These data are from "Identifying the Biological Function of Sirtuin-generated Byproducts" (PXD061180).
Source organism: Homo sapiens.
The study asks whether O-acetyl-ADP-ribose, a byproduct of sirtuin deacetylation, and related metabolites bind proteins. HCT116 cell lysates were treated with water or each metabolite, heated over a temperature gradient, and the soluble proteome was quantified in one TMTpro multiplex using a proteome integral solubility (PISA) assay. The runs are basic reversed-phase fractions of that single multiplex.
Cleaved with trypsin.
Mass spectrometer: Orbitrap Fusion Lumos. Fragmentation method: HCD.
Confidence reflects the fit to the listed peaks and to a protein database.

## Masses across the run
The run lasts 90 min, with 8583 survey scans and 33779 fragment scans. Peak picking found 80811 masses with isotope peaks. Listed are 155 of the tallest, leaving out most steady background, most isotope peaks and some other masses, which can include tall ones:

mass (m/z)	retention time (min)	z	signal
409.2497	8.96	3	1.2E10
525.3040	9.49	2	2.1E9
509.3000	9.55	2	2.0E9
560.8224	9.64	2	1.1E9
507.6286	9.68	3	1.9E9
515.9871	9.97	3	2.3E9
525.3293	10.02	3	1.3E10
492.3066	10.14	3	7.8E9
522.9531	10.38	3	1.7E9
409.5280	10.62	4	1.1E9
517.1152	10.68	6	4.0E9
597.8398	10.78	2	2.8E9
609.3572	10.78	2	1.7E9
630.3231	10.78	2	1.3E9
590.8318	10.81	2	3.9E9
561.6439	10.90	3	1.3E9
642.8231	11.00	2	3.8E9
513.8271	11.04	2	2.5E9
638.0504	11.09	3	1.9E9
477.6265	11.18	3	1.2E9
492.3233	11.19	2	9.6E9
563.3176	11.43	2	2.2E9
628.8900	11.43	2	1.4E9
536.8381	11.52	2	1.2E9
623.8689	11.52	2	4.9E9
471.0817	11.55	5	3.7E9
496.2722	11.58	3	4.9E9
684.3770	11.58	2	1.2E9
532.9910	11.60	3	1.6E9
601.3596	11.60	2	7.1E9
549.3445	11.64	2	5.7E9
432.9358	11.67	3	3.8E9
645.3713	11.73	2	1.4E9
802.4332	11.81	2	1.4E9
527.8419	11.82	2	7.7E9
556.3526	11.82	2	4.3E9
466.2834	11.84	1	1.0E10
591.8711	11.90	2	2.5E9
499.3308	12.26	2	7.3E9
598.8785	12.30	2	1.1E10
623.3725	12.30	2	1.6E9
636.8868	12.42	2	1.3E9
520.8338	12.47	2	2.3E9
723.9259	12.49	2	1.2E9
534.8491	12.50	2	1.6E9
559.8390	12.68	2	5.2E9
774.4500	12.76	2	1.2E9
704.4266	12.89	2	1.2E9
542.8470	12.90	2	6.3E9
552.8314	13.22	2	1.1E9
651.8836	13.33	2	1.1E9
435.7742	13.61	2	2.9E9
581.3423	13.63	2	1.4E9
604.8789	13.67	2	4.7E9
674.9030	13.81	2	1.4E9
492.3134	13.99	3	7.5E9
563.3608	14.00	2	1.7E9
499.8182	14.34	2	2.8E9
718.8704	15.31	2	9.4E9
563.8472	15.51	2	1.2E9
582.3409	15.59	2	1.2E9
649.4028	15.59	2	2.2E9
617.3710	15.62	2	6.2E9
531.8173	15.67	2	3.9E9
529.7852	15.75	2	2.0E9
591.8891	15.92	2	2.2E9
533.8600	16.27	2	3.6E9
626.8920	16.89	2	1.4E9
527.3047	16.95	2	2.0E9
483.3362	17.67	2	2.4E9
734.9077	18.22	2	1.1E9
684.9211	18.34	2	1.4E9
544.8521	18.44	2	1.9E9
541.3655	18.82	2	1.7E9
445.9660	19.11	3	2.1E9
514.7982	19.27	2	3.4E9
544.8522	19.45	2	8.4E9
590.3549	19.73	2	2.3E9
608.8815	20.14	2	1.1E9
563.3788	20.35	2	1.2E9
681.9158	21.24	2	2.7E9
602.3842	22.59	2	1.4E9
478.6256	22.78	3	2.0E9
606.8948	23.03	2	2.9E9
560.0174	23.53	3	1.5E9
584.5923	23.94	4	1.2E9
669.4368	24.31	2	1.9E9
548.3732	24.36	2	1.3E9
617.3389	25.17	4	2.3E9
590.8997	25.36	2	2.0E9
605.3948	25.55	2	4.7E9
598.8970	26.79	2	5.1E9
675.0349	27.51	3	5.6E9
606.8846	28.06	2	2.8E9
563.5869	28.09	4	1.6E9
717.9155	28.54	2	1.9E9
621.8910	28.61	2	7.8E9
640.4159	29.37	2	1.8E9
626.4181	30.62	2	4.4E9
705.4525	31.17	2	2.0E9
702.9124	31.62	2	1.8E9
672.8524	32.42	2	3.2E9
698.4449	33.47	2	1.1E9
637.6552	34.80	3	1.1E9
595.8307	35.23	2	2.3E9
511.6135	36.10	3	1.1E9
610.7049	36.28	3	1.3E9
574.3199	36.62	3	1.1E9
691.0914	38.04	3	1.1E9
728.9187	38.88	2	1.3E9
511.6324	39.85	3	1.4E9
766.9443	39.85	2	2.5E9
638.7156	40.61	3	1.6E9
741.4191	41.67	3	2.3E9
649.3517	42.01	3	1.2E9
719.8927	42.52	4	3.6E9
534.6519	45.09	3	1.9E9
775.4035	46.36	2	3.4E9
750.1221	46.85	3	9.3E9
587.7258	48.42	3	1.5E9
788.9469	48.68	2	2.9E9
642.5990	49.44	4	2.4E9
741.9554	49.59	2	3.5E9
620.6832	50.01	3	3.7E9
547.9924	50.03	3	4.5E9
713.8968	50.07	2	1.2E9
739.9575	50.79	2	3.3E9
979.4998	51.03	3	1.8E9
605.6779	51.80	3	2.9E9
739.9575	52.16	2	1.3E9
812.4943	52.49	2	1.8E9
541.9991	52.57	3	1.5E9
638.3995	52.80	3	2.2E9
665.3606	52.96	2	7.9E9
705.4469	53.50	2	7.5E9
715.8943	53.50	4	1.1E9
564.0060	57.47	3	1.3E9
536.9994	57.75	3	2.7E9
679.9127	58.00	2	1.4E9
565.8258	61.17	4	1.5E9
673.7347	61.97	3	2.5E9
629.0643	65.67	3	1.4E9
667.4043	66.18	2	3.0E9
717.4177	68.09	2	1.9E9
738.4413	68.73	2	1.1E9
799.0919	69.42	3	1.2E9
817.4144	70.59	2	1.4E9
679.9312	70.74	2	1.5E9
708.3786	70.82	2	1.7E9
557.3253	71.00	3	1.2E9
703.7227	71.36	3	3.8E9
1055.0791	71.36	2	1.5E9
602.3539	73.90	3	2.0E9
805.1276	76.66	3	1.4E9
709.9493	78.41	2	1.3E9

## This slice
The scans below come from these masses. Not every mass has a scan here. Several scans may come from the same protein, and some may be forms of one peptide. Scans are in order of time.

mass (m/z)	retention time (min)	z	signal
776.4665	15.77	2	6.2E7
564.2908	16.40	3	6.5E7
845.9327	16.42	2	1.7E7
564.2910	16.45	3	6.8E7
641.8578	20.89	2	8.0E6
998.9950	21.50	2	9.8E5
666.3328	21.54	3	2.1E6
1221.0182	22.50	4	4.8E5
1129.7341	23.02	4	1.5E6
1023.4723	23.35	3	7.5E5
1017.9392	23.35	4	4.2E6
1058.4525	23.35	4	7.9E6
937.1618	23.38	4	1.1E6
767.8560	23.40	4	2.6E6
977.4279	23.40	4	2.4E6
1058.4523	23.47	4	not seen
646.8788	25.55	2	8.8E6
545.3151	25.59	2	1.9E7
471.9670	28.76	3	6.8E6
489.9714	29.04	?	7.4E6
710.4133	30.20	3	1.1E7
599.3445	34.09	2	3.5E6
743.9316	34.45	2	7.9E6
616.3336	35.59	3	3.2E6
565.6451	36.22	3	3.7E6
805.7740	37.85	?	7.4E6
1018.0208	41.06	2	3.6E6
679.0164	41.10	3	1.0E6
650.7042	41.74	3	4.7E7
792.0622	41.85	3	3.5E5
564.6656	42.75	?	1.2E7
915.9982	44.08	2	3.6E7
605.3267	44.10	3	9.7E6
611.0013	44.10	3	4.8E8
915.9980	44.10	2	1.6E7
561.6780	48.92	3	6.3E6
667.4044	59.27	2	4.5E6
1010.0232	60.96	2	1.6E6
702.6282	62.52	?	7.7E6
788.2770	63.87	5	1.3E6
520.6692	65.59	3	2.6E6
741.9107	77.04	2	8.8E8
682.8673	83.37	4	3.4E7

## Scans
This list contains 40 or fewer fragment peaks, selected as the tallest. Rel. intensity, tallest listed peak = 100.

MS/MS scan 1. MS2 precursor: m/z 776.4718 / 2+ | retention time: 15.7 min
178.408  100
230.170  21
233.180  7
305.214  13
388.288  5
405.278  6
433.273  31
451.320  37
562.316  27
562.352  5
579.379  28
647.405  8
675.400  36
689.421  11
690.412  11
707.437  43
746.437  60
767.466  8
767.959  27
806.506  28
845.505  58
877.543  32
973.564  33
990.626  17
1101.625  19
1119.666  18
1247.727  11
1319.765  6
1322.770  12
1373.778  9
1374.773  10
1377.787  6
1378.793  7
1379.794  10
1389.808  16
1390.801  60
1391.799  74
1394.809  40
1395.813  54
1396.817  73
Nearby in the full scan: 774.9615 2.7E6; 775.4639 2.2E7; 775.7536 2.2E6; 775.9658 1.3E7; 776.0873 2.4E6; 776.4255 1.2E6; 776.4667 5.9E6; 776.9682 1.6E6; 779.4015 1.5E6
Assigned peaks:
* 451.320 = y1 +K(tmtpro)
* 579.379 = y2 +Q
* 707.437 = y3 +Q
* 806.506 = y4 +V
* 877.543 = y5 +A
* 990.626 = y6 +L
* 1119.666 = y7 +E
* 433.273 = b1 +(tmtpro)-Q
* 562.316 = b2 +E
* 675.400 = b3 +L
* 746.437 = b4 +A
* 845.505 = b5 +V
* 973.564 = b6 +Q
* 1101.625 = b7 +Q
* 562.352 = y2-NH3
* 690.412 = y3-NH3
* 405.278 = a1
* 647.405 = a3
* 767.466 = p-H2O^2+
* 767.959 = p-NH3^2+
* 305.214 = intact tag
Candidate: (tmtpro)-QELAVQQK(tmtpro) (prob. 99%)

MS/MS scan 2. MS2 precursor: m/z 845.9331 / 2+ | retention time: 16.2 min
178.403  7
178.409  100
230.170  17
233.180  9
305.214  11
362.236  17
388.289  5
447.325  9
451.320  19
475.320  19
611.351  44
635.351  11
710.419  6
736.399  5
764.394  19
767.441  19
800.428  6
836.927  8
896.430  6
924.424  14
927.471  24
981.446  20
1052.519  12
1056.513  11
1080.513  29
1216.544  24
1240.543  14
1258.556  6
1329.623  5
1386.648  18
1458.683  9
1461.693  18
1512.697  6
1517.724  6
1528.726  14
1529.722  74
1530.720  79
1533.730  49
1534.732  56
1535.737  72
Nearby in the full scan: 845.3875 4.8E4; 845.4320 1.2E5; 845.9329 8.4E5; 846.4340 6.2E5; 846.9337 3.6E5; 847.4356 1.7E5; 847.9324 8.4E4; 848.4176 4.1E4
Assigned peaks:
* 451.320 = y1 +K(tmtpro)
* 611.351 = y2 +C(cam)
* 710.419 = y3 +V
* 767.441 = y4 +G
* 927.471 = y5 +C(cam)
* 1056.513 = y6 +E
* 1216.544 = y7 +C(cam)
* 1329.623 = y8 +I
* 362.236 = b1 +(tmtpro)-G
* 475.320 = b2 +I
* 635.351 = b3 +C(cam)
* 764.394 = b4 +E
* 924.424 = b5 +C(cam)
* 981.446 = b6 +G
* 1080.513 = b7 +V
* 1240.543 = b8 +C(cam)
* 447.325 = a2
* 736.399 = a4
* 896.430 = a5
* 1052.519 = a7
* 836.927 = p-H2O^2+
* 305.214 = intact tag
Candidate: (tmtpro)-GIC(cam)EC(cam)GVC(cam)K(tmtpro) (prob. 99%)

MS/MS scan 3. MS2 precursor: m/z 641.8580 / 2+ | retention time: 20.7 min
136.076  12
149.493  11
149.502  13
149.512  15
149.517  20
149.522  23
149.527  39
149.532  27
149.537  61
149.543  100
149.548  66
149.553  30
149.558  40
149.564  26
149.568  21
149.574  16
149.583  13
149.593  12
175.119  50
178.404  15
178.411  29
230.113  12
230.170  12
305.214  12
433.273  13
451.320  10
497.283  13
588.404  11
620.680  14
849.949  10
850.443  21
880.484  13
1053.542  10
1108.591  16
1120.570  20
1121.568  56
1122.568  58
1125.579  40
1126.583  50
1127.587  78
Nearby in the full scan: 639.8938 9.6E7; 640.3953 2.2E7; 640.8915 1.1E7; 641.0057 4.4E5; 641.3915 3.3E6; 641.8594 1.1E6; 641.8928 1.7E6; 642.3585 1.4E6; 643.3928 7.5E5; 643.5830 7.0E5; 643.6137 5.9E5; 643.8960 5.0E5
Assigned peaks: none
Candidate: unassigned

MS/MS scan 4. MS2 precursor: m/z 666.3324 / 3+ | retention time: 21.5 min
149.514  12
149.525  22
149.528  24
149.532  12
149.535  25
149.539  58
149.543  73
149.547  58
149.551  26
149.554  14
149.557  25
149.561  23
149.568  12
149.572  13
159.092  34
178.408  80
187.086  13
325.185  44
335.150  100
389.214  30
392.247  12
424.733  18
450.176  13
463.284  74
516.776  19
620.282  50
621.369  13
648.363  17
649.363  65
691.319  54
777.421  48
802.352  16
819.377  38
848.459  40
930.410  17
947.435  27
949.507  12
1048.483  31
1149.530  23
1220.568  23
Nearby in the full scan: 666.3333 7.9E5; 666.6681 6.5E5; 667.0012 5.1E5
Assigned peaks:
* 335.150 = y2 +C(cam)R
* 450.176 = y3 +D
* 620.282 = y5 +GL
* 691.319 = y6 +A
* 819.377 = y7 +Q
* 947.435 = y8 +Q
* 1048.483 = y9 +T
* 1149.530 = y10 +T
* 1220.568 = y11 +A
* 392.247 = b1 +(tmtpro)-S
* 463.284 = b2 +A
* 649.363 = b3 +W
* 777.421 = b4 +Q
* 848.459 = b5 +A
* 949.507 = b6 +T
* 802.352 = y7-NH3
* 930.410 = y8-NH3
* 621.369 = a3
* 159.092 = W immonium
Candidate: (tmtpro)-SAWQATTQQAGLDC(cam)R (prob. 99%)

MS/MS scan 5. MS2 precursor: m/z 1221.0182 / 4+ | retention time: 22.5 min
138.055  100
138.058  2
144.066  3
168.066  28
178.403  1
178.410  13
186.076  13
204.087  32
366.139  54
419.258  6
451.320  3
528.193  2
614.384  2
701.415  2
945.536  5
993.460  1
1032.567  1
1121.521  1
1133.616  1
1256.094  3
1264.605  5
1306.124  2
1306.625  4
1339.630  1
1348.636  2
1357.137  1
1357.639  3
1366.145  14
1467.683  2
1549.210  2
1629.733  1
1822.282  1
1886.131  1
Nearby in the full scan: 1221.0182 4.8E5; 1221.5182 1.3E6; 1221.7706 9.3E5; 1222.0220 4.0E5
Assigned peaks:
* 451.320 = y1 +K(tmtpro)
* 614.384 = y2 +Y
* 701.415 = y3 +S
* 945.536 = y5 +PF
* 1032.567 = y6 +S
* 1133.616 = y7 +T
* 419.258 = b1 +(tmtpro)-N
* 993.460 = b6
* 1121.521 = b7 +Q
* 138.055 = HexNAc fragment oxonium
* 144.066 = HexNAc fragment oxonium
* 168.066 = HexNAc-2H2O oxonium
* 186.076 = HexNAc-H2O oxonium
* 204.087 = HexNAc oxonium
* 366.139 = HexHexNAc oxonium
* 528.193 = Hex2HexNAc oxonium
* 1264.605 = Y0^2+
* 1366.145 = Y1^2+
* 1467.683 = Y2^2+
* 1629.733 = Y4^2+
Candidate: (tmtpro)-NPC(cam)TSEQN(HexNAc6Hex7)C(cam)TSPFSYK(tmtpro) (prob. 90%)

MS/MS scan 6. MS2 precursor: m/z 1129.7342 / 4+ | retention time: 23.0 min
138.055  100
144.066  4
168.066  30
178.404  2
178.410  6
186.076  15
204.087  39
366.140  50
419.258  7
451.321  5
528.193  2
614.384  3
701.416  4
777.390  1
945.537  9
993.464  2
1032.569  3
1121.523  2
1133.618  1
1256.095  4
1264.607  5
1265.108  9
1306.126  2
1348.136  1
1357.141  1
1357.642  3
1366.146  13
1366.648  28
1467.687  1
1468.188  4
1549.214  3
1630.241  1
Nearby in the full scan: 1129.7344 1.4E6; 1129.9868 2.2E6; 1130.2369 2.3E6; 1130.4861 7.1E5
Assigned peaks:
* 451.321 = y1 +K(tmtpro)
* 614.384 = y2 +Y
* 701.416 = y3 +S
* 945.537 = y5 +PF
* 1032.569 = y6 +S
* 1133.618 = y7 +T
* 419.258 = b1 +(tmtpro)-N
* 777.390 = b4 +PC(cam)T
* 993.464 = b6 +SE
* 1121.523 = b7 +Q
* 138.055 = HexNAc fragment oxonium
* 144.066 = HexNAc fragment oxonium
* 168.066 = HexNAc-2H2O oxonium
* 186.076 = HexNAc-H2O oxonium
* 204.087 = HexNAc oxonium
* 366.140 = HexHexNAc oxonium
* 528.193 = Hex2HexNAc oxonium
* 1264.607 = Y0^2+
* 1366.146 = Y1^2+
* 1467.687 = Y2^2+
* 1265.108 = Y0^2+ iso1
* 1366.648 = Y1^2+ iso1
* 1468.188 = Y2^2+ iso1
Candidate: (tmtpro)-NPC(cam)TSEQN(HexNAc5Hex6)C(cam)TSPFSYK(tmtpro) (prob. 90%)

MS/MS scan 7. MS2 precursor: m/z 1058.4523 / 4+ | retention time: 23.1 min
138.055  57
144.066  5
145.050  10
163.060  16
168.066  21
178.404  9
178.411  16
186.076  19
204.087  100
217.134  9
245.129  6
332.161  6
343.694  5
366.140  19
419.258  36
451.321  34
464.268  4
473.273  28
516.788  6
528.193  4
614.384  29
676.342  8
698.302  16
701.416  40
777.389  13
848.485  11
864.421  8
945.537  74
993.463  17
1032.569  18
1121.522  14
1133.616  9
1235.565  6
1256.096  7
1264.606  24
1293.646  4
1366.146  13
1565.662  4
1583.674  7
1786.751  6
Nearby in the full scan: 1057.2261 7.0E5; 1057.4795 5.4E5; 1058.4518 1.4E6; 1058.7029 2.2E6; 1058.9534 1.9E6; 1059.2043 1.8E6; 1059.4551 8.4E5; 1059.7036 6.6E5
Assigned peaks:
* 451.321 = y1 +K(tmtpro)
* 614.384 = y2 +Y
* 701.416 = y3 +S
* 848.485 = y4 +F
* 945.537 = y5 +P
* 473.273 = y5^2+
* 1032.569 = y6 +S
* 516.788 = y6^2+
* 1133.616 = y7 +T
* 1293.646 = y8 +C(cam)
* 419.258 = b1 +(tmtpro)-N
* 676.342 = b3 +PC(cam)
* 777.389 = b4 +T
* 864.421 = b5 +S
* 993.463 = b6 +E
* 1121.522 = b7 +Q
* 1235.565 = b8 +N
* 1583.674 = b11 +C(cam)TS
* 464.268 = y5-H2O^2+
* 1565.662 = b11-H2O
* 138.055 = HexNAc fragment oxonium
* 144.066 = HexNAc fragment oxonium
* 168.066 = HexNAc-2H2O oxonium
* 186.076 = HexNAc-H2O oxonium
* 204.087 = HexNAc oxonium
* 366.140 = HexHexNAc oxonium
* 528.193 = Hex2HexNAc oxonium
* 1264.606 = Y0^2+
* 1366.146 = Y1^2+
* 217.134 = internal-PF-CO
* 245.129 = internal-PF
* 332.161 = internal-SPF
Candidate: (tmtpro)-NPC(cam)TSEQN(HexNAc2Hex8)C(cam)TSPFSYK(tmtpro) (prob. 90%)

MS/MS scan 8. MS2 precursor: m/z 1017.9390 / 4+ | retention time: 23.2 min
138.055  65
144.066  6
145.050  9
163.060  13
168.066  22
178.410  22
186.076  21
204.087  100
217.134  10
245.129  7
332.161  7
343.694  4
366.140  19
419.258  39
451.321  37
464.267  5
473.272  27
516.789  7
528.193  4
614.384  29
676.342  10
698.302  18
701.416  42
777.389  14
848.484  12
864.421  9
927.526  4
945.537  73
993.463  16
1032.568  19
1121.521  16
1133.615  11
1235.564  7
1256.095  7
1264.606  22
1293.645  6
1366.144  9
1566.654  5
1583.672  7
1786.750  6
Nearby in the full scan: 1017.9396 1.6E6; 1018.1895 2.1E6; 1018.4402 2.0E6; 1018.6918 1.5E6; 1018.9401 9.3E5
Assigned peaks:
* 451.321 = y1 +K(tmtpro)
* 614.384 = y2 +Y
* 701.416 = y3 +S
* 848.484 = y4 +F
* 945.537 = y5 +P
* 473.272 = y5^2+
* 1032.568 = y6 +S
* 516.789 = y6^2+
* 1133.615 = y7 +T
* 1293.645 = y8 +C(cam)
* 419.258 = b1 +(tmtpro)-N
* 676.342 = b3 +PC(cam)
* 777.389 = b4 +T
* 864.421 = b5 +S
* 993.463 = b6 +E
* 1121.521 = b7 +Q
* 1235.564 = b8 +N
* 1583.672 = b11 +C(cam)TS
* 927.526 = y5-H2O
* 464.267 = y5-H2O^2+
* 1566.654 = b11-NH3
* 138.055 = HexNAc fragment oxonium
* 144.066 = HexNAc fragment oxonium
* 168.066 = HexNAc-2H2O oxonium
* 186.076 = HexNAc-H2O oxonium
* 204.087 = HexNAc oxonium
* 366.140 = HexHexNAc oxonium
* 528.193 = Hex2HexNAc oxonium
* 1264.606 = Y0^2+
* 1366.144 = Y1^2+
* 217.134 = internal-PF-CO
* 245.129 = internal-PF
* 332.161 = internal-SPF
Candidate: (tmtpro)-NPC(cam)TSEQN(HexNAc2Hex7)C(cam)TSPFSYK(tmtpro) (prob. 90%)

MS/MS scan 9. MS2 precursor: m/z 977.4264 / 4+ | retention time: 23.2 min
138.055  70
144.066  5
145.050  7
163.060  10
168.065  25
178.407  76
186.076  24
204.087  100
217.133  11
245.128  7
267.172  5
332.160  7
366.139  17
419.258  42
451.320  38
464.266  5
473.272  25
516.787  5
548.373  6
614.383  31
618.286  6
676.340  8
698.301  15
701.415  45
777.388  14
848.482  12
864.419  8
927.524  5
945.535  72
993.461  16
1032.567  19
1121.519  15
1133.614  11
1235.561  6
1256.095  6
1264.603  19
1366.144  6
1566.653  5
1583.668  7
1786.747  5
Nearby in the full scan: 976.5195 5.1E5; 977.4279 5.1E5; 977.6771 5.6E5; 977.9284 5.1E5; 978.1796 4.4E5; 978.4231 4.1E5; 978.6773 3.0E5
Assigned peaks:
* 451.320 = y1 +K(tmtpro)
* 614.383 = y2 +Y
* 701.415 = y3 +S
* 848.482 = y4 +F
* 945.535 = y5 +P
* 473.272 = y5^2+
* 1032.567 = y6 +S
* 516.787 = y6^2+
* 1133.614 = y7 +T
* 419.258 = b1 +(tmtpro)-N
* 676.340 = b3 +PC(cam)
* 777.388 = b4 +T
* 864.419 = b5 +S
* 993.461 = b6 +E
* 1121.519 = b7 +Q
* 1235.561 = b8 +N
* 1583.668 = b11 +C(cam)TS
* 927.524 = y5-H2O
* 464.266 = y5-H2O^2+
* 1566.653 = b11-NH3
* 138.055 = HexNAc fragment oxonium
* 144.066 = HexNAc fragment oxonium
* 168.065 = HexNAc-2H2O oxonium
* 186.076 = HexNAc-H2O oxonium
* 204.087 = HexNAc oxonium
* 366.139 = HexHexNAc oxonium
* 1264.603 = Y0^2+
* 1366.144 = Y1^2+
* 217.133 = internal-PF-CO
* 245.128 = internal-PF
* 332.160 = internal-SPF
Candidate: (tmtpro)-NPC(cam)TSEQN(HexNAc2Hex6)C(cam)TSPFSYK(tmtpro) (prob. 90%)

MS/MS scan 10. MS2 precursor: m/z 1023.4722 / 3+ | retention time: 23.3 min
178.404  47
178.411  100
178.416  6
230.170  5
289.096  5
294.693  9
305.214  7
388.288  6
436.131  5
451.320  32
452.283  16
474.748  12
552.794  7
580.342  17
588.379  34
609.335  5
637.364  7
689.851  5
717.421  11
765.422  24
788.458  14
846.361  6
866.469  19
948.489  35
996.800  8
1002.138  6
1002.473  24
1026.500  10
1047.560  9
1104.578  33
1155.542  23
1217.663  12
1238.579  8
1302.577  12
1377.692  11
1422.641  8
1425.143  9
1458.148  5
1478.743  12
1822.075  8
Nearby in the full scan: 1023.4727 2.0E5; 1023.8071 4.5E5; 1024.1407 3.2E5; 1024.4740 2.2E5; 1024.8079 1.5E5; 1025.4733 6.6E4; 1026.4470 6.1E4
Assigned peaks:
* 451.320 = y1 +K(tmtpro)
* 588.379 = y2 +H
* 294.693 = y2^2+
* 717.421 = y3 +E
* 788.458 = y4 +A
* 948.489 = y5 +C(cam)
* 474.748 = y5^2+
* 1047.560 = y6 +V
* 1104.578 = y7 +G
* 552.794 = y7^2+
* 1217.663 = y8 +L
* 609.335 = y8^2+
* 1377.692 = y9 +C(cam)
* 1478.743 = y10 +T
* 452.283 = b1 +(tmtpro)-F
* 580.342 = b2 +Q
* 637.364 = b3 +G
* 765.422 = b4 +Q
* 866.469 = b5 +T
* 1026.500 = b6 +C(cam)
* 1155.542 = b7 +E
* 1302.577 = b8 +M(ox)
* 1238.579 = b8-CH4SO
* 1002.138 = p-CH4SO^3+
* 289.096 = internal-C(cam)Q
* 436.131 = internal-M(ox)C(cam)Q
* 305.214 = intact tag
Candidate: (tmtpro)-FQGQTC(cam)EM(ox)C(cam)QTC(cam)LGVC(cam)AEHK(tmtpro) (prob. 99%)

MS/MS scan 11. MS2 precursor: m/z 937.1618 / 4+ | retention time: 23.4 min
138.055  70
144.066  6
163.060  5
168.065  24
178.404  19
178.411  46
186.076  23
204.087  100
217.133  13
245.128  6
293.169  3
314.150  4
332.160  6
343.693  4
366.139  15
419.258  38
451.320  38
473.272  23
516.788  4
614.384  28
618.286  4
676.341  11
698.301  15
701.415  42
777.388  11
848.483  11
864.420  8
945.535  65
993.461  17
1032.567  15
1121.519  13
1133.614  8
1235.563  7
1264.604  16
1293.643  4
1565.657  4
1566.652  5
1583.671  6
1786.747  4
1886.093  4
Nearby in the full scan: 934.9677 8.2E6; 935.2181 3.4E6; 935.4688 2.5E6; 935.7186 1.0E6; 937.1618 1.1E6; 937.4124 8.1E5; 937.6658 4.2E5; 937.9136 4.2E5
Assigned peaks: none
Candidate: no reliable match

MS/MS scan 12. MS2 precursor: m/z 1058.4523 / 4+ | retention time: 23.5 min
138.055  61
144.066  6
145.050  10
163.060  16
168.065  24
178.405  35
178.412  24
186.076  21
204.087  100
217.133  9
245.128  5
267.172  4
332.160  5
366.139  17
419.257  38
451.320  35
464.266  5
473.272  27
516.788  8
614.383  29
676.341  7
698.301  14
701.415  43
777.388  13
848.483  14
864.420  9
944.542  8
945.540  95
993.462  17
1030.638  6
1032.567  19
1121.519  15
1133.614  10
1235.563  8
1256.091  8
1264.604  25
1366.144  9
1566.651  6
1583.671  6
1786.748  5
Assigned peaks:
* 451.320 = y1 +K(tmtpro)
* 614.383 = y2 +Y
* 701.415 = y3 +S
* 848.483 = y4 +F
* 945.540 = y5 +P
* 473.272 = y5^2+
* 1032.567 = y6 +S
* 516.788 = y6^2+
* 1133.614 = y7 +T
* 419.257 = b1 +(tmtpro)-N
* 676.341 = b3 +PC(cam)
* 777.388 = b4 +T
* 864.420 = b5 +S
* 993.462 = b6 +E
* 1121.519 = b7 +Q
* 1235.563 = b8 +N
* 1583.671 = b11 +C(cam)TS
* 464.266 = y5-H2O^2+
* 1566.651 = b11-NH3
* 138.055 = HexNAc fragment oxonium
* 144.066 = HexNAc fragment oxonium
* 168.065 = HexNAc-2H2O oxonium
* 186.076 = HexNAc-H2O oxonium
* 204.087 = HexNAc oxonium
* 366.139 = HexHexNAc oxonium
* 1264.604 = Y0^2+
* 1366.144 = Y1^2+
* 217.133 = internal-PF-CO
* 245.128 = internal-PF
* 332.160 = internal-SPF
Candidate: (tmtpro)-NPC(cam)TSEQN(HexNAc2Hex8)C(cam)TSPFSYK(tmtpro) (prob. 90%)

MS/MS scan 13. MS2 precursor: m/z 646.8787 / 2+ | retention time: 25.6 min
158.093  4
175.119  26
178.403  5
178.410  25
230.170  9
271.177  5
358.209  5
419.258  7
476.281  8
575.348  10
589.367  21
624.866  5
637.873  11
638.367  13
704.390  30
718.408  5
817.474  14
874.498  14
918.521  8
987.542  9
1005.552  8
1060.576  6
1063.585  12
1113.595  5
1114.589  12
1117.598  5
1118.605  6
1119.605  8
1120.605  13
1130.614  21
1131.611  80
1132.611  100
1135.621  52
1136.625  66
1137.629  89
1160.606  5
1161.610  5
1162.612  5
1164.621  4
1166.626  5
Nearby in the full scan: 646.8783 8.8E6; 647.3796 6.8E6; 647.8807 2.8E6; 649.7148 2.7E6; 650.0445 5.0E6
Assigned peaks:
* 175.119 = y1 +R
* 589.367 = y5
* 718.408 = y6 +E
* 874.498 = y8 +GV
* 419.258 = b1 +(tmtpro)-N
* 476.281 = b2 +G
* 575.348 = b3 +V
* 704.390 = b4 +E
* 817.474 = b5 +L
* 918.521 = b6 +T
* 1005.552 = b7 +S
* 158.093 = y1-NH3
* 271.177 = y2-NH3
* 358.209 = y3-NH3
* 987.542 = b7-H2O
* 637.873 = p-H2O^2+
* 638.367 = p-NH3^2+
Candidate: (tmtpro)-NGVELTSLR (prob. 99%)

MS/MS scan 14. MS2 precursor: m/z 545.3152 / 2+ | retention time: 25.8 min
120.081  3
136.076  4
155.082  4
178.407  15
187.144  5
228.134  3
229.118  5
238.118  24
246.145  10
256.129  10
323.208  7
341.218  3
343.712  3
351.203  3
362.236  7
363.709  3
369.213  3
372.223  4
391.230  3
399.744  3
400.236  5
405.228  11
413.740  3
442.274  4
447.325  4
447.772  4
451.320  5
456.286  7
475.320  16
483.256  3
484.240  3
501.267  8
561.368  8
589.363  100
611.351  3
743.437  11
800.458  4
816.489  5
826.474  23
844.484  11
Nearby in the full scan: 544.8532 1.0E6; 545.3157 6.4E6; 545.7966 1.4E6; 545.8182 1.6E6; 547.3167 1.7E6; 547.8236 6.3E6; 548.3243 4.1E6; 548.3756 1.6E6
Assigned peaks:
* 246.145 = y2 +LN
* 501.267 = y5 +PGT
* 362.236 = b1 +(tmtpro)-G
* 475.320 = b2 +L
* 589.363 = b3 +N
* 743.437 = b5 +PG
* 844.484 = b6 +T
* 228.134 = y2-H2O
* 229.118 = y2-NH3
* 483.256 = y5-H2O
* 484.240 = y5-NH3
* 826.474 = b6-H2O
* 447.325 = a2
* 561.368 = a3
* 816.489 = a6
* 155.082 = internal-PG
* 238.118 = internal-PGT-H2O
* 256.129 = internal-PGT
* 369.213 = internal-PGTL
Candidate: (tmtpro)-GLNPGTLN (prob. 98%)

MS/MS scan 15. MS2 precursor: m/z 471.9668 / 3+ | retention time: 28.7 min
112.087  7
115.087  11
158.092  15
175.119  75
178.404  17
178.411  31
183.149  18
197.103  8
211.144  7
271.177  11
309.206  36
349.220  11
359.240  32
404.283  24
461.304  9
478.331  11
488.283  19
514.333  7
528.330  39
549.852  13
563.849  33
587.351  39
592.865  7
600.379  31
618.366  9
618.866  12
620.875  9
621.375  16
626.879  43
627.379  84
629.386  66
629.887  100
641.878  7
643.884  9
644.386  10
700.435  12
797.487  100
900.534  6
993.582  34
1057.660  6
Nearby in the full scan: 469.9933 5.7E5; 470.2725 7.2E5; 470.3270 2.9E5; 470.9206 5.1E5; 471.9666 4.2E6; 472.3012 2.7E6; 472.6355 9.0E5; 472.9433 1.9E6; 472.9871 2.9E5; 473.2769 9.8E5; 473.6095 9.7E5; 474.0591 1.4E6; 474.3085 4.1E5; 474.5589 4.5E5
Assigned peaks:
* 175.119 = y1 +R
* 359.240 = y3 +AL
* 488.283 = y4 +E
* 587.351 = y5 +V
* 700.435 = y6 +I
* 797.487 = y7 +P
* 404.283 = b1 +(tmtpro)-V
* 461.304 = b2 +G
* 309.206 = b3^2+ +R
* 528.330 = b7^2+
* 563.849 = b8^2+ +A
* 158.092 = y1-NH3
* 271.177 = y2-NH3
* 993.582 = y9-NH3
* 600.379 = b3-NH3
* 349.220 = b4-NH3^2+
* 183.149 = internal-PI-CO
* 211.144 = internal-PI
* 112.087 = R-NH3 immonium
Candidate: (tmtpro)-VGRPIVEALR (prob. 99%)

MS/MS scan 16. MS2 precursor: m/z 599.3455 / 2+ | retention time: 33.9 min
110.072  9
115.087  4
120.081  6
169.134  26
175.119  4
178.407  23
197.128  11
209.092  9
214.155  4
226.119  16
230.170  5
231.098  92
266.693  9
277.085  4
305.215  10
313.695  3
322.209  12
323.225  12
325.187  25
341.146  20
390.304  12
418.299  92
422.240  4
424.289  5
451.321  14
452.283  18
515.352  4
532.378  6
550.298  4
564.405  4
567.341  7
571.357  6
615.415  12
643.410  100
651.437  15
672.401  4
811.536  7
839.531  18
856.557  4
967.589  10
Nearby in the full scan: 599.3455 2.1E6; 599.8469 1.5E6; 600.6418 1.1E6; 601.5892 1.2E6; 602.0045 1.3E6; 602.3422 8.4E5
Assigned peaks:
* 231.098 = y2 +PD
* 418.299 = b1 +(tmtpro)-L
* 515.352 = b2 +P
* 643.410 = b3 +Q
* 839.531 = b5 +PV
* 967.589 = b6 +Q
* 341.146 = y3-H2O
* 390.304 = a1
* 615.415 = a3
* 811.536 = a5
* 169.134 = internal-PV-CO
* 197.128 = internal-PV
* 226.119 = internal-PQ
* 325.187 = internal-QPV
* 422.240 = internal-PQPV
* 550.298 = internal-PQPVQ
* 305.215 = intact tag
Candidate: (tmtpro)-LPQPVQPD (prob. 95%)

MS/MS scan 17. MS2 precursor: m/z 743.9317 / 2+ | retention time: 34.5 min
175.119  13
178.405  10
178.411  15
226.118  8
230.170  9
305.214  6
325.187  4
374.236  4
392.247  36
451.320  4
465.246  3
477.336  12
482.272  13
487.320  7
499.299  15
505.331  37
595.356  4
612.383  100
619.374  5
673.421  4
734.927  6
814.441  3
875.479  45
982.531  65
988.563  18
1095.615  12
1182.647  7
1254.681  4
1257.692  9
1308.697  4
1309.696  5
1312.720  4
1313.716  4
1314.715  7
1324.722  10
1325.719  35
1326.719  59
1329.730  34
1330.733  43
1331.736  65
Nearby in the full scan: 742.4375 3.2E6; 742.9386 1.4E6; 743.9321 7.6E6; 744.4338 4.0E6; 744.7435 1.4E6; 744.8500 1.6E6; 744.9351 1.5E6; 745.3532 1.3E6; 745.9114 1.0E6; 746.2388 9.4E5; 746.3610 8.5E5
Assigned peaks:
* 175.119 = y1 +R
* 499.299 = y4 +PQV
* 612.383 = y5 +L
* 814.441 = y7 +SD
* 982.531 = y9 +PA
* 1095.615 = y10 +I
* 392.247 = b1 +(tmtpro)-S
* 505.331 = b2 +I
* 673.421 = b4 +PA
* 875.479 = b6 +SD
* 988.563 = b7 +L
* 482.272 = y4-NH3
* 595.356 = y5-NH3
* 487.320 = b2-H2O
* 477.336 = a2
* 734.927 = p-H2O^2+
* 226.118 = internal-PQ
* 325.187 = internal-PQV
* 305.214 = intact tag
Candidate: (tmtpro)-SIPASDLPQVR (prob. 99%)

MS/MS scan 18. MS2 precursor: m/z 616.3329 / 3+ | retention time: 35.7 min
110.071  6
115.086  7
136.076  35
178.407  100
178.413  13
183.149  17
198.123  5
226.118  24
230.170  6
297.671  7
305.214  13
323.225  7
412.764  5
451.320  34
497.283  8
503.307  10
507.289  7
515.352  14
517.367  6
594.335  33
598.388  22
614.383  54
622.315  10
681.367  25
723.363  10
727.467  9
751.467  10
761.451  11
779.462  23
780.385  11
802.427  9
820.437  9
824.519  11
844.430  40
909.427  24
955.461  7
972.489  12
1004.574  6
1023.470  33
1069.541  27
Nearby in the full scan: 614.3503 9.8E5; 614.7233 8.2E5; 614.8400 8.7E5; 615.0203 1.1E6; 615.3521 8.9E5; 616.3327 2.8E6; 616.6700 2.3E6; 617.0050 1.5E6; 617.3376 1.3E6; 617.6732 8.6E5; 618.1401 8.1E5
Assigned peaks:
* 451.320 = y1 +K(tmtpro)
* 614.383 = y2 +Y
* 727.467 = y3 +I
* 824.519 = y4 +P
* 412.764 = y4^2+
* 507.289 = b1 +(tmtpro)-W(ox)
* 622.315 = b2 +D
* 723.363 = b3 +T
* 780.385 = b4 +G
* 909.427 = b5 +E
* 1023.470 = b6 +N
* 136.076 = Y immonium
* 305.214 = intact tag
Candidate: (tmtpro)-W(ox)DTGENPIYK(tmtpro) (prob. 90%)

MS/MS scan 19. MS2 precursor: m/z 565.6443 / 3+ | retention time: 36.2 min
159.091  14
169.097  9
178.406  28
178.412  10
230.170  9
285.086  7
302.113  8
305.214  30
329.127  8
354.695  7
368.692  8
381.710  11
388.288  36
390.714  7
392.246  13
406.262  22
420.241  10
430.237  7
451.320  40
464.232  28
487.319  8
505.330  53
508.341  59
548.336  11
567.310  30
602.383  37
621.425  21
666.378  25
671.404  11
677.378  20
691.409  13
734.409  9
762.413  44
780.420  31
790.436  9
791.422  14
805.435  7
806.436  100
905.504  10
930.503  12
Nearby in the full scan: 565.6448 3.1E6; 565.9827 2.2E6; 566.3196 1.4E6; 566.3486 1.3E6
Assigned peaks:
* 451.320 = y1 +K(tmtpro)
* 508.341 = y2 +G
* 621.425 = y3 +L
* 420.241 = b1 +(tmtpro)-D
* 567.310 = b2 +F
* 666.378 = b3 +V
* 780.420 = b4 +N
* 762.413 = b4-H2O
* 392.246 = a1
* 305.214 = intact tag
Candidate: (tmtpro)-DFVNM(ox)M(ox)LGK(tmtpro) (prob. 99%)

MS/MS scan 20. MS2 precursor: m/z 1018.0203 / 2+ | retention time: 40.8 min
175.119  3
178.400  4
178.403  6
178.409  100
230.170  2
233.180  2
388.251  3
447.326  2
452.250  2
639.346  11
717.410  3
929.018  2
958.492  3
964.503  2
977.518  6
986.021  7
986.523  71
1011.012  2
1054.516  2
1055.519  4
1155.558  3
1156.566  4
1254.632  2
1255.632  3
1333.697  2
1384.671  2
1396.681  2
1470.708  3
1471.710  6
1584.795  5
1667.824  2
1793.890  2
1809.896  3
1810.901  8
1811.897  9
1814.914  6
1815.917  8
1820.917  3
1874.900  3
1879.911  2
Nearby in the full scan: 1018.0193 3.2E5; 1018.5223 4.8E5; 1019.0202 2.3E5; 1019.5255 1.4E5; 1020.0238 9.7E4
Assigned peaks:
* 175.119 = y1 +R
* 639.346 = y5
* 1054.516 = y10
* 1155.558 = y11 +T
* 1254.632 = y12 +V
* 1470.708 = y14 +SE
* 452.250 = b1 +(tmtpro)-M(ox)
* 717.410 = b4-CH4SO
* 986.021 = p-CH4SO^2+
* 1255.632 = y12 iso1
Candidate: (tmtpro)-M(ox)ISEVTGGVSDTISYR (prob. 90%)

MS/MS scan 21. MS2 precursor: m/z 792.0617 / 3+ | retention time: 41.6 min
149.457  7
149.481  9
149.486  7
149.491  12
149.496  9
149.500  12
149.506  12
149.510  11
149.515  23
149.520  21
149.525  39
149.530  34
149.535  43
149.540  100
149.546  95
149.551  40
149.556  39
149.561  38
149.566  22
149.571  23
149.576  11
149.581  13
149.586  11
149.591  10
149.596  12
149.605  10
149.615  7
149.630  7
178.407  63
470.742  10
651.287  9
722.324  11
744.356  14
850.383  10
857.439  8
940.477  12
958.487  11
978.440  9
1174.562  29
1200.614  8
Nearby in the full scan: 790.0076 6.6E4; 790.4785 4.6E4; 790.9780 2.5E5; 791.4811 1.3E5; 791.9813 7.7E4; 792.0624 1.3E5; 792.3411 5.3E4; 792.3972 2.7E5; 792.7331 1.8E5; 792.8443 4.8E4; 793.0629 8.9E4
Assigned peaks:
* 651.287 = y6
* 722.324 = y7 +A
* 850.383 = y8 +Q
* 978.440 = y9 +Q
* 1174.562 = y11 +PV
* 744.356 = b3 +(tmtpro)-YM(ox)E
* 857.439 = b4 +L
* 958.487 = b5 +T
* 1200.614 = b7 +IE
* 940.477 = b5-H2O
Candidate: (tmtpro)-YM(ox)ELTIEPVQQAGC(cam)SATR (prob. 90%)

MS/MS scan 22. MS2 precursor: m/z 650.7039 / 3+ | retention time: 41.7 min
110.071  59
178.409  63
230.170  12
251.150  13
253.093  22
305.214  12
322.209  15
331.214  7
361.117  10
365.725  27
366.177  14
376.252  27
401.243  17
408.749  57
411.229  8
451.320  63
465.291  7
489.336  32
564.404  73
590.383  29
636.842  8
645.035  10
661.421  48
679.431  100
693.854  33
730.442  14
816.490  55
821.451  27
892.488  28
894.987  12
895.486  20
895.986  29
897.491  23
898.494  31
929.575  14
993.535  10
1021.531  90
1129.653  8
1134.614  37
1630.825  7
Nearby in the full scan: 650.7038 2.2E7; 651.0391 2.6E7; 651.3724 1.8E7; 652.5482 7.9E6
Assigned peaks:
* 451.320 = y1 +K(tmtpro)
* 564.404 = y2 +L
* 679.431 = y3 +D
* 816.490 = y4 +H
* 408.749 = y4^2+
* 929.575 = y5 +L
* 465.291 = y5^2+
* 1129.653 = y7 +AE
* 376.252 = b1 +(tmtpro)-A
* 489.336 = b2 +I
* 590.383 = b3 +T
* 661.421 = b4 +A
* 821.451 = b5 +C(cam)
* 892.488 = b6 +A
* 1021.531 = b7 +E
* 1134.614 = b8 +L
* 693.854 = b10^2+ +HD
* 331.214 = y3-H2O^2+
* 993.535 = a7
* 251.150 = internal-LH
* 253.093 = internal-HD
* 361.117 = internal-C(cam)AE
* 366.177 = internal-LHD
* 110.071 = H immonium
* 305.214 = intact tag
Candidate: (tmtpro)-AITAC(cam)AELHDLK(tmtpro) (prob. 99%)

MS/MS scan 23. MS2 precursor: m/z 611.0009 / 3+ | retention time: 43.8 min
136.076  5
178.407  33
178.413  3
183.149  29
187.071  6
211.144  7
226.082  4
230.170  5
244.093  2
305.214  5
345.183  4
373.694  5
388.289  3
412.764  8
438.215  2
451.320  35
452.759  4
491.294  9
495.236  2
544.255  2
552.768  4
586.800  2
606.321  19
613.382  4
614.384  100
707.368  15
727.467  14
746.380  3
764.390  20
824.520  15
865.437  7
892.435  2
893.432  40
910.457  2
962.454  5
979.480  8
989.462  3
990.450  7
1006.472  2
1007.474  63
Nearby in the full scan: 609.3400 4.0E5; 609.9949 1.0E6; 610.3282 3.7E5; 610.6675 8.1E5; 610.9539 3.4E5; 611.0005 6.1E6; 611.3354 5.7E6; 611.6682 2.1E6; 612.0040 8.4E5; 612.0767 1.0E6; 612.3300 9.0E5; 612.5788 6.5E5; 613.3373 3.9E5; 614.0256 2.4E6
Relative to scan 18, the neutral mass is about 16.00 Da lighter. Recurring here: that scan's y1, y2, y3, y4 and y4^2+. Moved by the same mass: scan 18's b1 to 491.294, b2 to 606.321, b3 to 707.368, b4 to 764.390, b5 to 893.432.
Assigned peaks:
* 451.320 = y1 +K(tmtpro)
* 614.384 = y2 +Y
* 727.467 = y3 +I
* 824.520 = y4 +P
* 412.764 = y4^2+
* 491.294 = b1 +(tmtpro)-W
* 606.321 = b2 +D
* 707.368 = b3 +T
* 764.390 = b4 +G
* 893.432 = b5 +E
* 1007.474 = b6 +N
* 746.380 = b4-H2O
* 989.462 = b6-H2O
* 990.450 = b6-NH3
* 865.437 = a5
* 979.480 = a6
* 183.149 = internal-PI-CO
* 187.071 = internal-GE
* 211.144 = internal-PI
* 226.082 = internal-EN-H2O
* 244.093 = internal-EN
* 136.076 = Y immonium
* 305.214 = intact tag
Candidate: (tmtpro)-WDTGENPIYK(tmtpro) (prob. 99%)

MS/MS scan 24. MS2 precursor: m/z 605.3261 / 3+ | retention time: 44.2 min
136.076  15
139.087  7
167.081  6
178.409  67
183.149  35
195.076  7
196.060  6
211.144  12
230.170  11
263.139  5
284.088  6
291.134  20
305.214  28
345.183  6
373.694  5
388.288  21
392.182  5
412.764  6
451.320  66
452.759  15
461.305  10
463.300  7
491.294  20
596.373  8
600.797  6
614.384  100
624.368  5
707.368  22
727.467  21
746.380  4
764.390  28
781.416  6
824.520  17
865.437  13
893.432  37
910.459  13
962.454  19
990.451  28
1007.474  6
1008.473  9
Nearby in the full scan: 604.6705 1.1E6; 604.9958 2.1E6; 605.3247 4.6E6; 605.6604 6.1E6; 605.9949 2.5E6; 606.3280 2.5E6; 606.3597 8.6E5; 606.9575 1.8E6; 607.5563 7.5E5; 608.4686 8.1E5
Compared with scan 23, this peptide measures about 17.02 Da lighter. Recurring here: that scan's b3, b4, b5, y1, y2, y3, y4 and y4^2+. Shifted by that mass: scan 23's b6 to 990.451.
Assigned peaks:
* 451.320 = y1 +K(tmtpro)
* 614.384 = y2 +Y
* 727.467 = y3 +I
* 824.520 = y4 +P
* 412.764 = y4^2+
* 491.294 = b1 +(tmtpro)-W
* 707.368 = b3 +DT
* 764.390 = b4 +G
* 893.432 = b5 +E
* 990.451 = b6 +N(-nh3)
* 596.373 = y2-H2O
* 452.759 = y5-NH3^2+
* 746.380 = b4-H2O
* 463.300 = a1
* 865.437 = a5
* 962.454 = a6
* 167.081 = internal-N(-nh3)P-CO
* 183.149 = internal-PI-CO
* 195.076 = internal-N(-nh3)P
* 211.144 = internal-PI
* 284.088 = internal-GEN(-nh3)
* 136.076 = Y immonium
* 305.214 = intact tag
Candidate: (tmtpro)-WDTGEN(-nh3)PIYK(tmtpro) (prob. 90%)

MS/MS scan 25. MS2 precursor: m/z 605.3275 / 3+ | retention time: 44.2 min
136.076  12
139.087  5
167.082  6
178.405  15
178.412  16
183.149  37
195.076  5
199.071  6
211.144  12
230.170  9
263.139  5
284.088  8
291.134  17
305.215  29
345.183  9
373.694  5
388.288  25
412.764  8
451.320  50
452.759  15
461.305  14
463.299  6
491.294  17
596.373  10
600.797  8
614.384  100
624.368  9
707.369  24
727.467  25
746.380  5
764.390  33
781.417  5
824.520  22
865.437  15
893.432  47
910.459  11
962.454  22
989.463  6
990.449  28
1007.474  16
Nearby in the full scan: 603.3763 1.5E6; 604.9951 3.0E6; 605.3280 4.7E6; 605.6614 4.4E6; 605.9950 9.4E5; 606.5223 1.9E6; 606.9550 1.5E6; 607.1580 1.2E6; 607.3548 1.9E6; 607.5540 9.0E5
The same precursor as scan 24 and at about the same time. The peaks in common include that scan's b4, b5, b6, y1, y2, y3, y4 and y4^2+.
Assigned peaks:
* 451.320 = y1 +K(tmtpro)
* 614.384 = y2 +Y
* 727.467 = y3 +I
* 824.520 = y4 +P
* 412.764 = y4^2+
* 491.294 = b1 +(tmtpro)-W
* 707.369 = b3 +DT
* 764.390 = b4 +G
* 893.432 = b5 +E
* 990.449 = b6 +N(-nh3)
* 596.373 = y2-H2O
* 452.759 = y5-NH3^2+
* 746.380 = b4-H2O
* 463.299 = a1
* 865.437 = a5
* 962.454 = a6
* 167.082 = internal-N(-nh3)P-CO
* 183.149 = internal-PI-CO
* 195.076 = internal-N(-nh3)P
* 211.144 = internal-PI
* 284.088 = internal-GEN(-nh3)
* 136.076 = Y immonium
* 305.215 = intact tag
Candidate: (tmtpro)-WDTGEN(-nh3)PIYK(tmtpro) (prob. 90%)

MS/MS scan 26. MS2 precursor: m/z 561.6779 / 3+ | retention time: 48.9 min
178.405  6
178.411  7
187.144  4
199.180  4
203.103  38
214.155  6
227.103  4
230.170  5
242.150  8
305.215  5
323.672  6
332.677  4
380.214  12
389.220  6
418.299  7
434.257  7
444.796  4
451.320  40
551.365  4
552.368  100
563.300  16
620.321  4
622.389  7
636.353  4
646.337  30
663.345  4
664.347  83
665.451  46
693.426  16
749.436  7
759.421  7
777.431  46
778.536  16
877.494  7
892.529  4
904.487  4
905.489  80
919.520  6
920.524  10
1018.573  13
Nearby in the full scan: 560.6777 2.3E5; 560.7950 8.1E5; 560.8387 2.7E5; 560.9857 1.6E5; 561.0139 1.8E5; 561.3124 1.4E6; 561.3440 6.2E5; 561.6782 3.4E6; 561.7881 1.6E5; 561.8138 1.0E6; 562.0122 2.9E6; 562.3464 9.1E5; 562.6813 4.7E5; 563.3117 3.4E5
Assigned peaks:
* 451.320 = y1 +K(tmtpro)
* 552.368 = y2 +T
* 665.451 = y3 +I
* 778.536 = y4 +I
* 434.257 = b1 +(tmtpro)-E
* 563.300 = b2 +E
* 664.347 = b3 +T
* 777.431 = b4 +I
* 905.489 = b5 +Q
* 1018.573 = b6 +I
* 444.796 = y5-H2O^2+
* 646.337 = b3-H2O
* 759.421 = b4-H2O
* 636.353 = a3
* 749.436 = a4
* 877.494 = a5
* 214.155 = internal-IQ-CO
* 242.150 = internal-IQ
* 305.215 = intact tag
Candidate: (tmtpro)-EETIQIITK(tmtpro) (prob. 99%)

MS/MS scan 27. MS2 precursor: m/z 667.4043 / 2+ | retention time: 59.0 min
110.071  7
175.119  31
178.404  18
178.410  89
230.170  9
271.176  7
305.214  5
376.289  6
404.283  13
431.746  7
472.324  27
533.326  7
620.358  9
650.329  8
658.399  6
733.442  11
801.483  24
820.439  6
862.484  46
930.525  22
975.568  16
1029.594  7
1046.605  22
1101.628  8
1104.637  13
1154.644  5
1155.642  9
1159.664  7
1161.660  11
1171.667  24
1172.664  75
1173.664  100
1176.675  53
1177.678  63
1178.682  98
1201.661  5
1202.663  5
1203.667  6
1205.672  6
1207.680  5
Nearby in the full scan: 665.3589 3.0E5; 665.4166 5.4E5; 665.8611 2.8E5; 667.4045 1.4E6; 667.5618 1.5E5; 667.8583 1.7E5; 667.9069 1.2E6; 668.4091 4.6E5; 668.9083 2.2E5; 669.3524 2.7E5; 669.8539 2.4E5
Assigned peaks:
* 175.119 = y1 +R
* 472.324 = y4 +LAI
* 801.483 = y7 +SLE
* 930.525 = y8 +E
* 404.283 = b1 +(tmtpro)-V
* 533.326 = b2 +E
* 620.358 = b3 +S
* 733.442 = b4 +L
* 862.484 = b5 +E
* 975.568 = b6 +L
* 1046.605 = b7 +A
* 271.176 = y2-NH3
* 376.289 = a1
* 658.399 = p-H2O^2+
* 305.214 = intact tag
Candidate: (tmtpro)-VESLELAIR (prob. 99%)

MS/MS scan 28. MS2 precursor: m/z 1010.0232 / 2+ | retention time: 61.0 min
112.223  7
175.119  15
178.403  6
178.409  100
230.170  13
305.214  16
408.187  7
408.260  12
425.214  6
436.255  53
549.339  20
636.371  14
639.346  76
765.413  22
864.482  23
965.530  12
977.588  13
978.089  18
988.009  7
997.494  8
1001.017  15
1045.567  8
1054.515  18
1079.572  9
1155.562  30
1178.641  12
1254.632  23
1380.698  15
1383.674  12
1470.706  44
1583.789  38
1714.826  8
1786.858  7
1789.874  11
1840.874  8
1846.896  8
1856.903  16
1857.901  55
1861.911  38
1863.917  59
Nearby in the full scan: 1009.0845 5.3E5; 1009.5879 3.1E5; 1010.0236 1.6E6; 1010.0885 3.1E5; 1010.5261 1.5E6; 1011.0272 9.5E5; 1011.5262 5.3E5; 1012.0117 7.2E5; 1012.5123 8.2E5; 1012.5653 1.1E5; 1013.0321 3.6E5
Against scan 20, the neutral mass is about 15.99 Da lighter. Shared peaks include that scan's y1, y5, y10, y11, y12 and y14. Shifted by that mass: scan 20's b1 to 436.255.
Assigned peaks:
* 175.119 = y1 +R
* 425.214 = y3 +SY
* 639.346 = y5 +TI
* 997.494 = y9
* 1054.515 = y10 +G
* 1155.562 = y11 +T
* 1254.632 = y12 +V
* 1383.674 = y13 +E
* 1470.706 = y14 +S
* 1583.789 = y15 +I
* 436.255 = b1 +(tmtpro)-M
* 549.339 = b2 +I
* 636.371 = b3 +S
* 765.413 = b4 +E
* 864.482 = b5 +V
* 965.530 = b6 +T
* 1079.572 = b8 +GG
* 1178.641 = b9 +V
* 1380.698 = b11 +SD
* 408.187 = y3-NH3
* 408.260 = a1
* 1001.017 = p-H2O^2+
* 305.214 = intact tag
Candidate: (tmtpro)-MISEVTGGVSDTISYR (prob. 99%)

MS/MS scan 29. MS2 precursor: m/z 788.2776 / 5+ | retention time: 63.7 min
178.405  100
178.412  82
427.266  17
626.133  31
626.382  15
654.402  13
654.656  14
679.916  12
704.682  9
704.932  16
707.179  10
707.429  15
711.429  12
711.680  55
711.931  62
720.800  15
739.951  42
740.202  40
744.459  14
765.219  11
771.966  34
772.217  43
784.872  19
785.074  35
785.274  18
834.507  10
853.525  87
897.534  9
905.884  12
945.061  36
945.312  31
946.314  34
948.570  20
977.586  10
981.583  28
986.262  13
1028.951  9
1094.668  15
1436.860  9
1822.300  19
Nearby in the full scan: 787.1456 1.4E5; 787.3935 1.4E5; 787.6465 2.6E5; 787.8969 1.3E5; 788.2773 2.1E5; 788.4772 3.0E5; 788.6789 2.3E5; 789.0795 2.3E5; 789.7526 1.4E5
Assigned peaks:
* 853.525 = y7
* 427.266 = y7^2+
* 981.583 = y8 +Q
* 1094.668 = y9 +I
* 1436.860 = y12 +ITQ
* 720.800 = b9^3+
* 834.507 = b12^3+ +PED
* 905.884 = b14^3+ +IT
* 948.570 = b15^3+ +Q
* 986.262 = b16^3+ +I
* 1028.951 = b17^3+ +Q
* 784.872 = p-NH3^5+
* 785.074 = p-NH3^5+ iso1
* 785.274 = p-NH3^5+ iso2
Candidate: (tmtpro)-SK(tmtpro)GTAEK(tmtpro)LK(tmtpro)PEDITQIQPQQLVLR (prob. 90%)

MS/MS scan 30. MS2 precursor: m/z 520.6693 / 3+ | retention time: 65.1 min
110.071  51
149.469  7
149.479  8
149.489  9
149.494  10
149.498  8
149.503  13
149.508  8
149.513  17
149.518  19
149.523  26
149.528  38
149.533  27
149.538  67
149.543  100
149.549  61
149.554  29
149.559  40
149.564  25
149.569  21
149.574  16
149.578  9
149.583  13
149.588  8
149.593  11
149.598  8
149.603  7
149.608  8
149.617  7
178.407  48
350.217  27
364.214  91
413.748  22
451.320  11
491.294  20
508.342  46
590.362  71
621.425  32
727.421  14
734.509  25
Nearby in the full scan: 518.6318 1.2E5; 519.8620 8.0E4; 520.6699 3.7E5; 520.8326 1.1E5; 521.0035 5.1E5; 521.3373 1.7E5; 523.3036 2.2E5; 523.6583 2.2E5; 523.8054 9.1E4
Assigned peaks:
* 451.320 = y1 +K(tmtpro)
* 508.342 = y2 +G
* 621.425 = y3 +I
* 734.509 = y4 +L
* 491.294 = b1 +(tmtpro)-W
* 590.362 = b2 +V
* 727.421 = b3 +H
* 364.214 = b3^2+
* 413.748 = b4^2+ +V
* 350.217 = internal-HVL
* 110.071 = H immonium
Candidate: (tmtpro)-WVHVLIGK(tmtpro) (prob. 99%)

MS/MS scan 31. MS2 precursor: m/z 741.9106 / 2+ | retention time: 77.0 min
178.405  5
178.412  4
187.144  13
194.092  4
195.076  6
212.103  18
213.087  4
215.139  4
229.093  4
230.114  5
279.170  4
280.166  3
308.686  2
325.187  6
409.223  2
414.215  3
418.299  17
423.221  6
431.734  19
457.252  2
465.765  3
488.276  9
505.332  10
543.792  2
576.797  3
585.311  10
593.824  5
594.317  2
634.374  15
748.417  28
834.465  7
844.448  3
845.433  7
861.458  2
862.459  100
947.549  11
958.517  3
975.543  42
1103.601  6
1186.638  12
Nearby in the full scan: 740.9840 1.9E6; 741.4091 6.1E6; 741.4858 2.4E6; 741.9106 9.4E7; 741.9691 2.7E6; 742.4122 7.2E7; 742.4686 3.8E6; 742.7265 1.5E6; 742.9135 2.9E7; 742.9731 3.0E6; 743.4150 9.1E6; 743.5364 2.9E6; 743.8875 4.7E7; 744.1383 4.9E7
Assigned peaks:
* 279.170 = y2 +IF
* 418.299 = b1 +(tmtpro)-L
* 505.332 = b2 +S
* 634.374 = b3 +E
* 748.417 = b4 +N
* 862.459 = b5 +N
* 975.543 = b6 +I
* 1103.601 = b7 +Q
* 844.448 = b5-H2O
* 845.433 = b5-NH3
* 958.517 = b6-NH3
* 1186.638 = b8-H2O
* 834.465 = a5
* 947.549 = a6
* 187.144 = internal-TI-CO
* 212.103 = internal-QT-H2O
* 215.139 = internal-TI
* 229.093 = internal-NN
* 230.114 = internal-QT
Candidate: (tmtpro)-LSENNIQTIF (prob. 99%)

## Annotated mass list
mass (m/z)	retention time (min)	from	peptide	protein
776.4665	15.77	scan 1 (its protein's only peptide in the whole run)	(tmtpro)-QELAVQQK(tmtpro)	NDE1 (rests on one peptide)
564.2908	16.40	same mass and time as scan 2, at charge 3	(tmtpro)-GIC(cam)EC(cam)GVC(cam)K(tmtpro)	ITGB1
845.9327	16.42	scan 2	(tmtpro)-GIC(cam)EC(cam)GVC(cam)K(tmtpro)	ITGB1
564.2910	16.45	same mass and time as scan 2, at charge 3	(tmtpro)-GIC(cam)EC(cam)GVC(cam)K(tmtpro)	ITGB1
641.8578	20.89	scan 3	unlabelled	-
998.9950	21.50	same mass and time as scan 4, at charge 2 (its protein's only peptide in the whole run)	(tmtpro)-SAWQATTQQAGLDC(cam)R	ZNF598 (rests on one peptide)
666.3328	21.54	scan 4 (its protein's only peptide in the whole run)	(tmtpro)-SAWQATTQQAGLDC(cam)R	ZNF598 (rests on one peptide)
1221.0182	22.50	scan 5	(tmtpro)-NPC(cam)TSEQN(HexNAc6Hex7)C(cam)TSPFSYK(tmtpro)	ITGB1
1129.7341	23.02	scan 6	(tmtpro)-NPC(cam)TSEQN(HexNAc5Hex6)C(cam)TSPFSYK(tmtpro)	ITGB1
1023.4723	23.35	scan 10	(tmtpro)-FQGQTC(cam)EM(ox)C(cam)QTC(cam)LGVC(cam)AEHK(tmtpro)	ITGB1
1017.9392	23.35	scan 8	(tmtpro)-NPC(cam)TSEQN(HexNAc2Hex7)C(cam)TSPFSYK(tmtpro)	ITGB1
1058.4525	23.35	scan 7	(tmtpro)-NPC(cam)TSEQN(HexNAc2Hex8)C(cam)TSPFSYK(tmtpro)	ITGB1
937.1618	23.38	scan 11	unlabelled	-
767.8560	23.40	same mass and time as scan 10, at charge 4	(tmtpro)-FQGQTC(cam)EM(ox)C(cam)QTC(cam)LGVC(cam)AEHK(tmtpro)	ITGB1
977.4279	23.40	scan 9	(tmtpro)-NPC(cam)TSEQN(HexNAc2Hex6)C(cam)TSPFSYK(tmtpro)	ITGB1
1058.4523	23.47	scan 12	(tmtpro)-NPC(cam)TSEQN(HexNAc2Hex8)C(cam)TSPFSYK(tmtpro)	ITGB1
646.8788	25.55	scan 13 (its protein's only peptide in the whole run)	(tmtpro)-NGVELTSLR	GRIPAP1 (rests on one peptide)
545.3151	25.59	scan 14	(tmtpro)-GLNPGTLN	PTPRK
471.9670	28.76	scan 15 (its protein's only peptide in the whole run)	(tmtpro)-VGRPIVEALR	GEMIN4 (rests on one peptide)
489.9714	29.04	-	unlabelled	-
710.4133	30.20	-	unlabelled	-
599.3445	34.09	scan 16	(tmtpro)-LPQPVQPD	ITGB1
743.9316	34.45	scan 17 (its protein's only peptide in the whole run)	(tmtpro)-SIPASDLPQVR	MYO1D (rests on one peptide)
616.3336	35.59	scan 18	(tmtpro)-W(ox)DTGENPIYK(tmtpro)	ITGB1
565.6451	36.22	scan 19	(tmtpro)-DFVNM(ox)M(ox)LGK(tmtpro)	AIF1L
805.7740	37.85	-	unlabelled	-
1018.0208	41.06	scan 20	(tmtpro)-M(ox)ISEVTGGVSDTISYR	AIF1L
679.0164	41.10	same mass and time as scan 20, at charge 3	(tmtpro)-M(ox)ISEVTGGVSDTISYR	AIF1L
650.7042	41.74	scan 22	(tmtpro)-AITAC(cam)AELHDLK(tmtpro)	PALD1
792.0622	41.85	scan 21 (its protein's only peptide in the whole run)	(tmtpro)-YM(ox)ELTIEPVQQAGC(cam)SATR	TMEM44 (rests on one peptide)
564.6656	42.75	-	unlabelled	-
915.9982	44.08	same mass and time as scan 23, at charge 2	(tmtpro)-WDTGENPIYK(tmtpro)	ITGB1
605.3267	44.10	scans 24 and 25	(tmtpro)-WDTGEN(-nh3)PIYK(tmtpro)	ITGB1
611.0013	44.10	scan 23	(tmtpro)-WDTGENPIYK(tmtpro)	ITGB1
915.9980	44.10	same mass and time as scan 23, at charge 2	(tmtpro)-WDTGENPIYK(tmtpro)	ITGB1
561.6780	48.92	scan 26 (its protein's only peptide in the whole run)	(tmtpro)-EETIQIITK(tmtpro)	USP25 (rests on one peptide)
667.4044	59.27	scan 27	(tmtpro)-VESLELAIR	PALD1
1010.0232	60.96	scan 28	(tmtpro)-MISEVTGGVSDTISYR	AIF1L
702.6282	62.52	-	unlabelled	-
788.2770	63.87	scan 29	(tmtpro)-SK(tmtpro)GTAEK(tmtpro)LK(tmtpro)PEDITQIQPQQLVLR	ITGB1
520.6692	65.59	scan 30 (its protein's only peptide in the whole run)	(tmtpro)-WVHVLIGK(tmtpro)	NAAA (rests on one peptide)
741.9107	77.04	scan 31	(tmtpro)-LSENNIQTIF	ITGB1
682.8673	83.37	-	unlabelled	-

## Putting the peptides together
- Scans 2, 5, 6, 7, 8, 9, 10, 12, 16, 18, 23, 24, 25, 29 and 31: 7 peptides of Integrin beta-1 (ITGB1, P05556). These scans cover residues 99-122, 205-220, 326-335, 611-619, 625-644, 679-686 and 775-784 of its 798 residues.
- Scans 19, 20 and 28: 2 peptides of Allograft inflammatory factor 1-like (AIF1L, Q9BQI0). These scans cover residues 91-115 of its 150 residues.
- Scans 22 and 27: 2 peptides of Paladin (PALD1, Q9ULE6). These scans cover residues 201-209 and 378-389 of its 856 residues.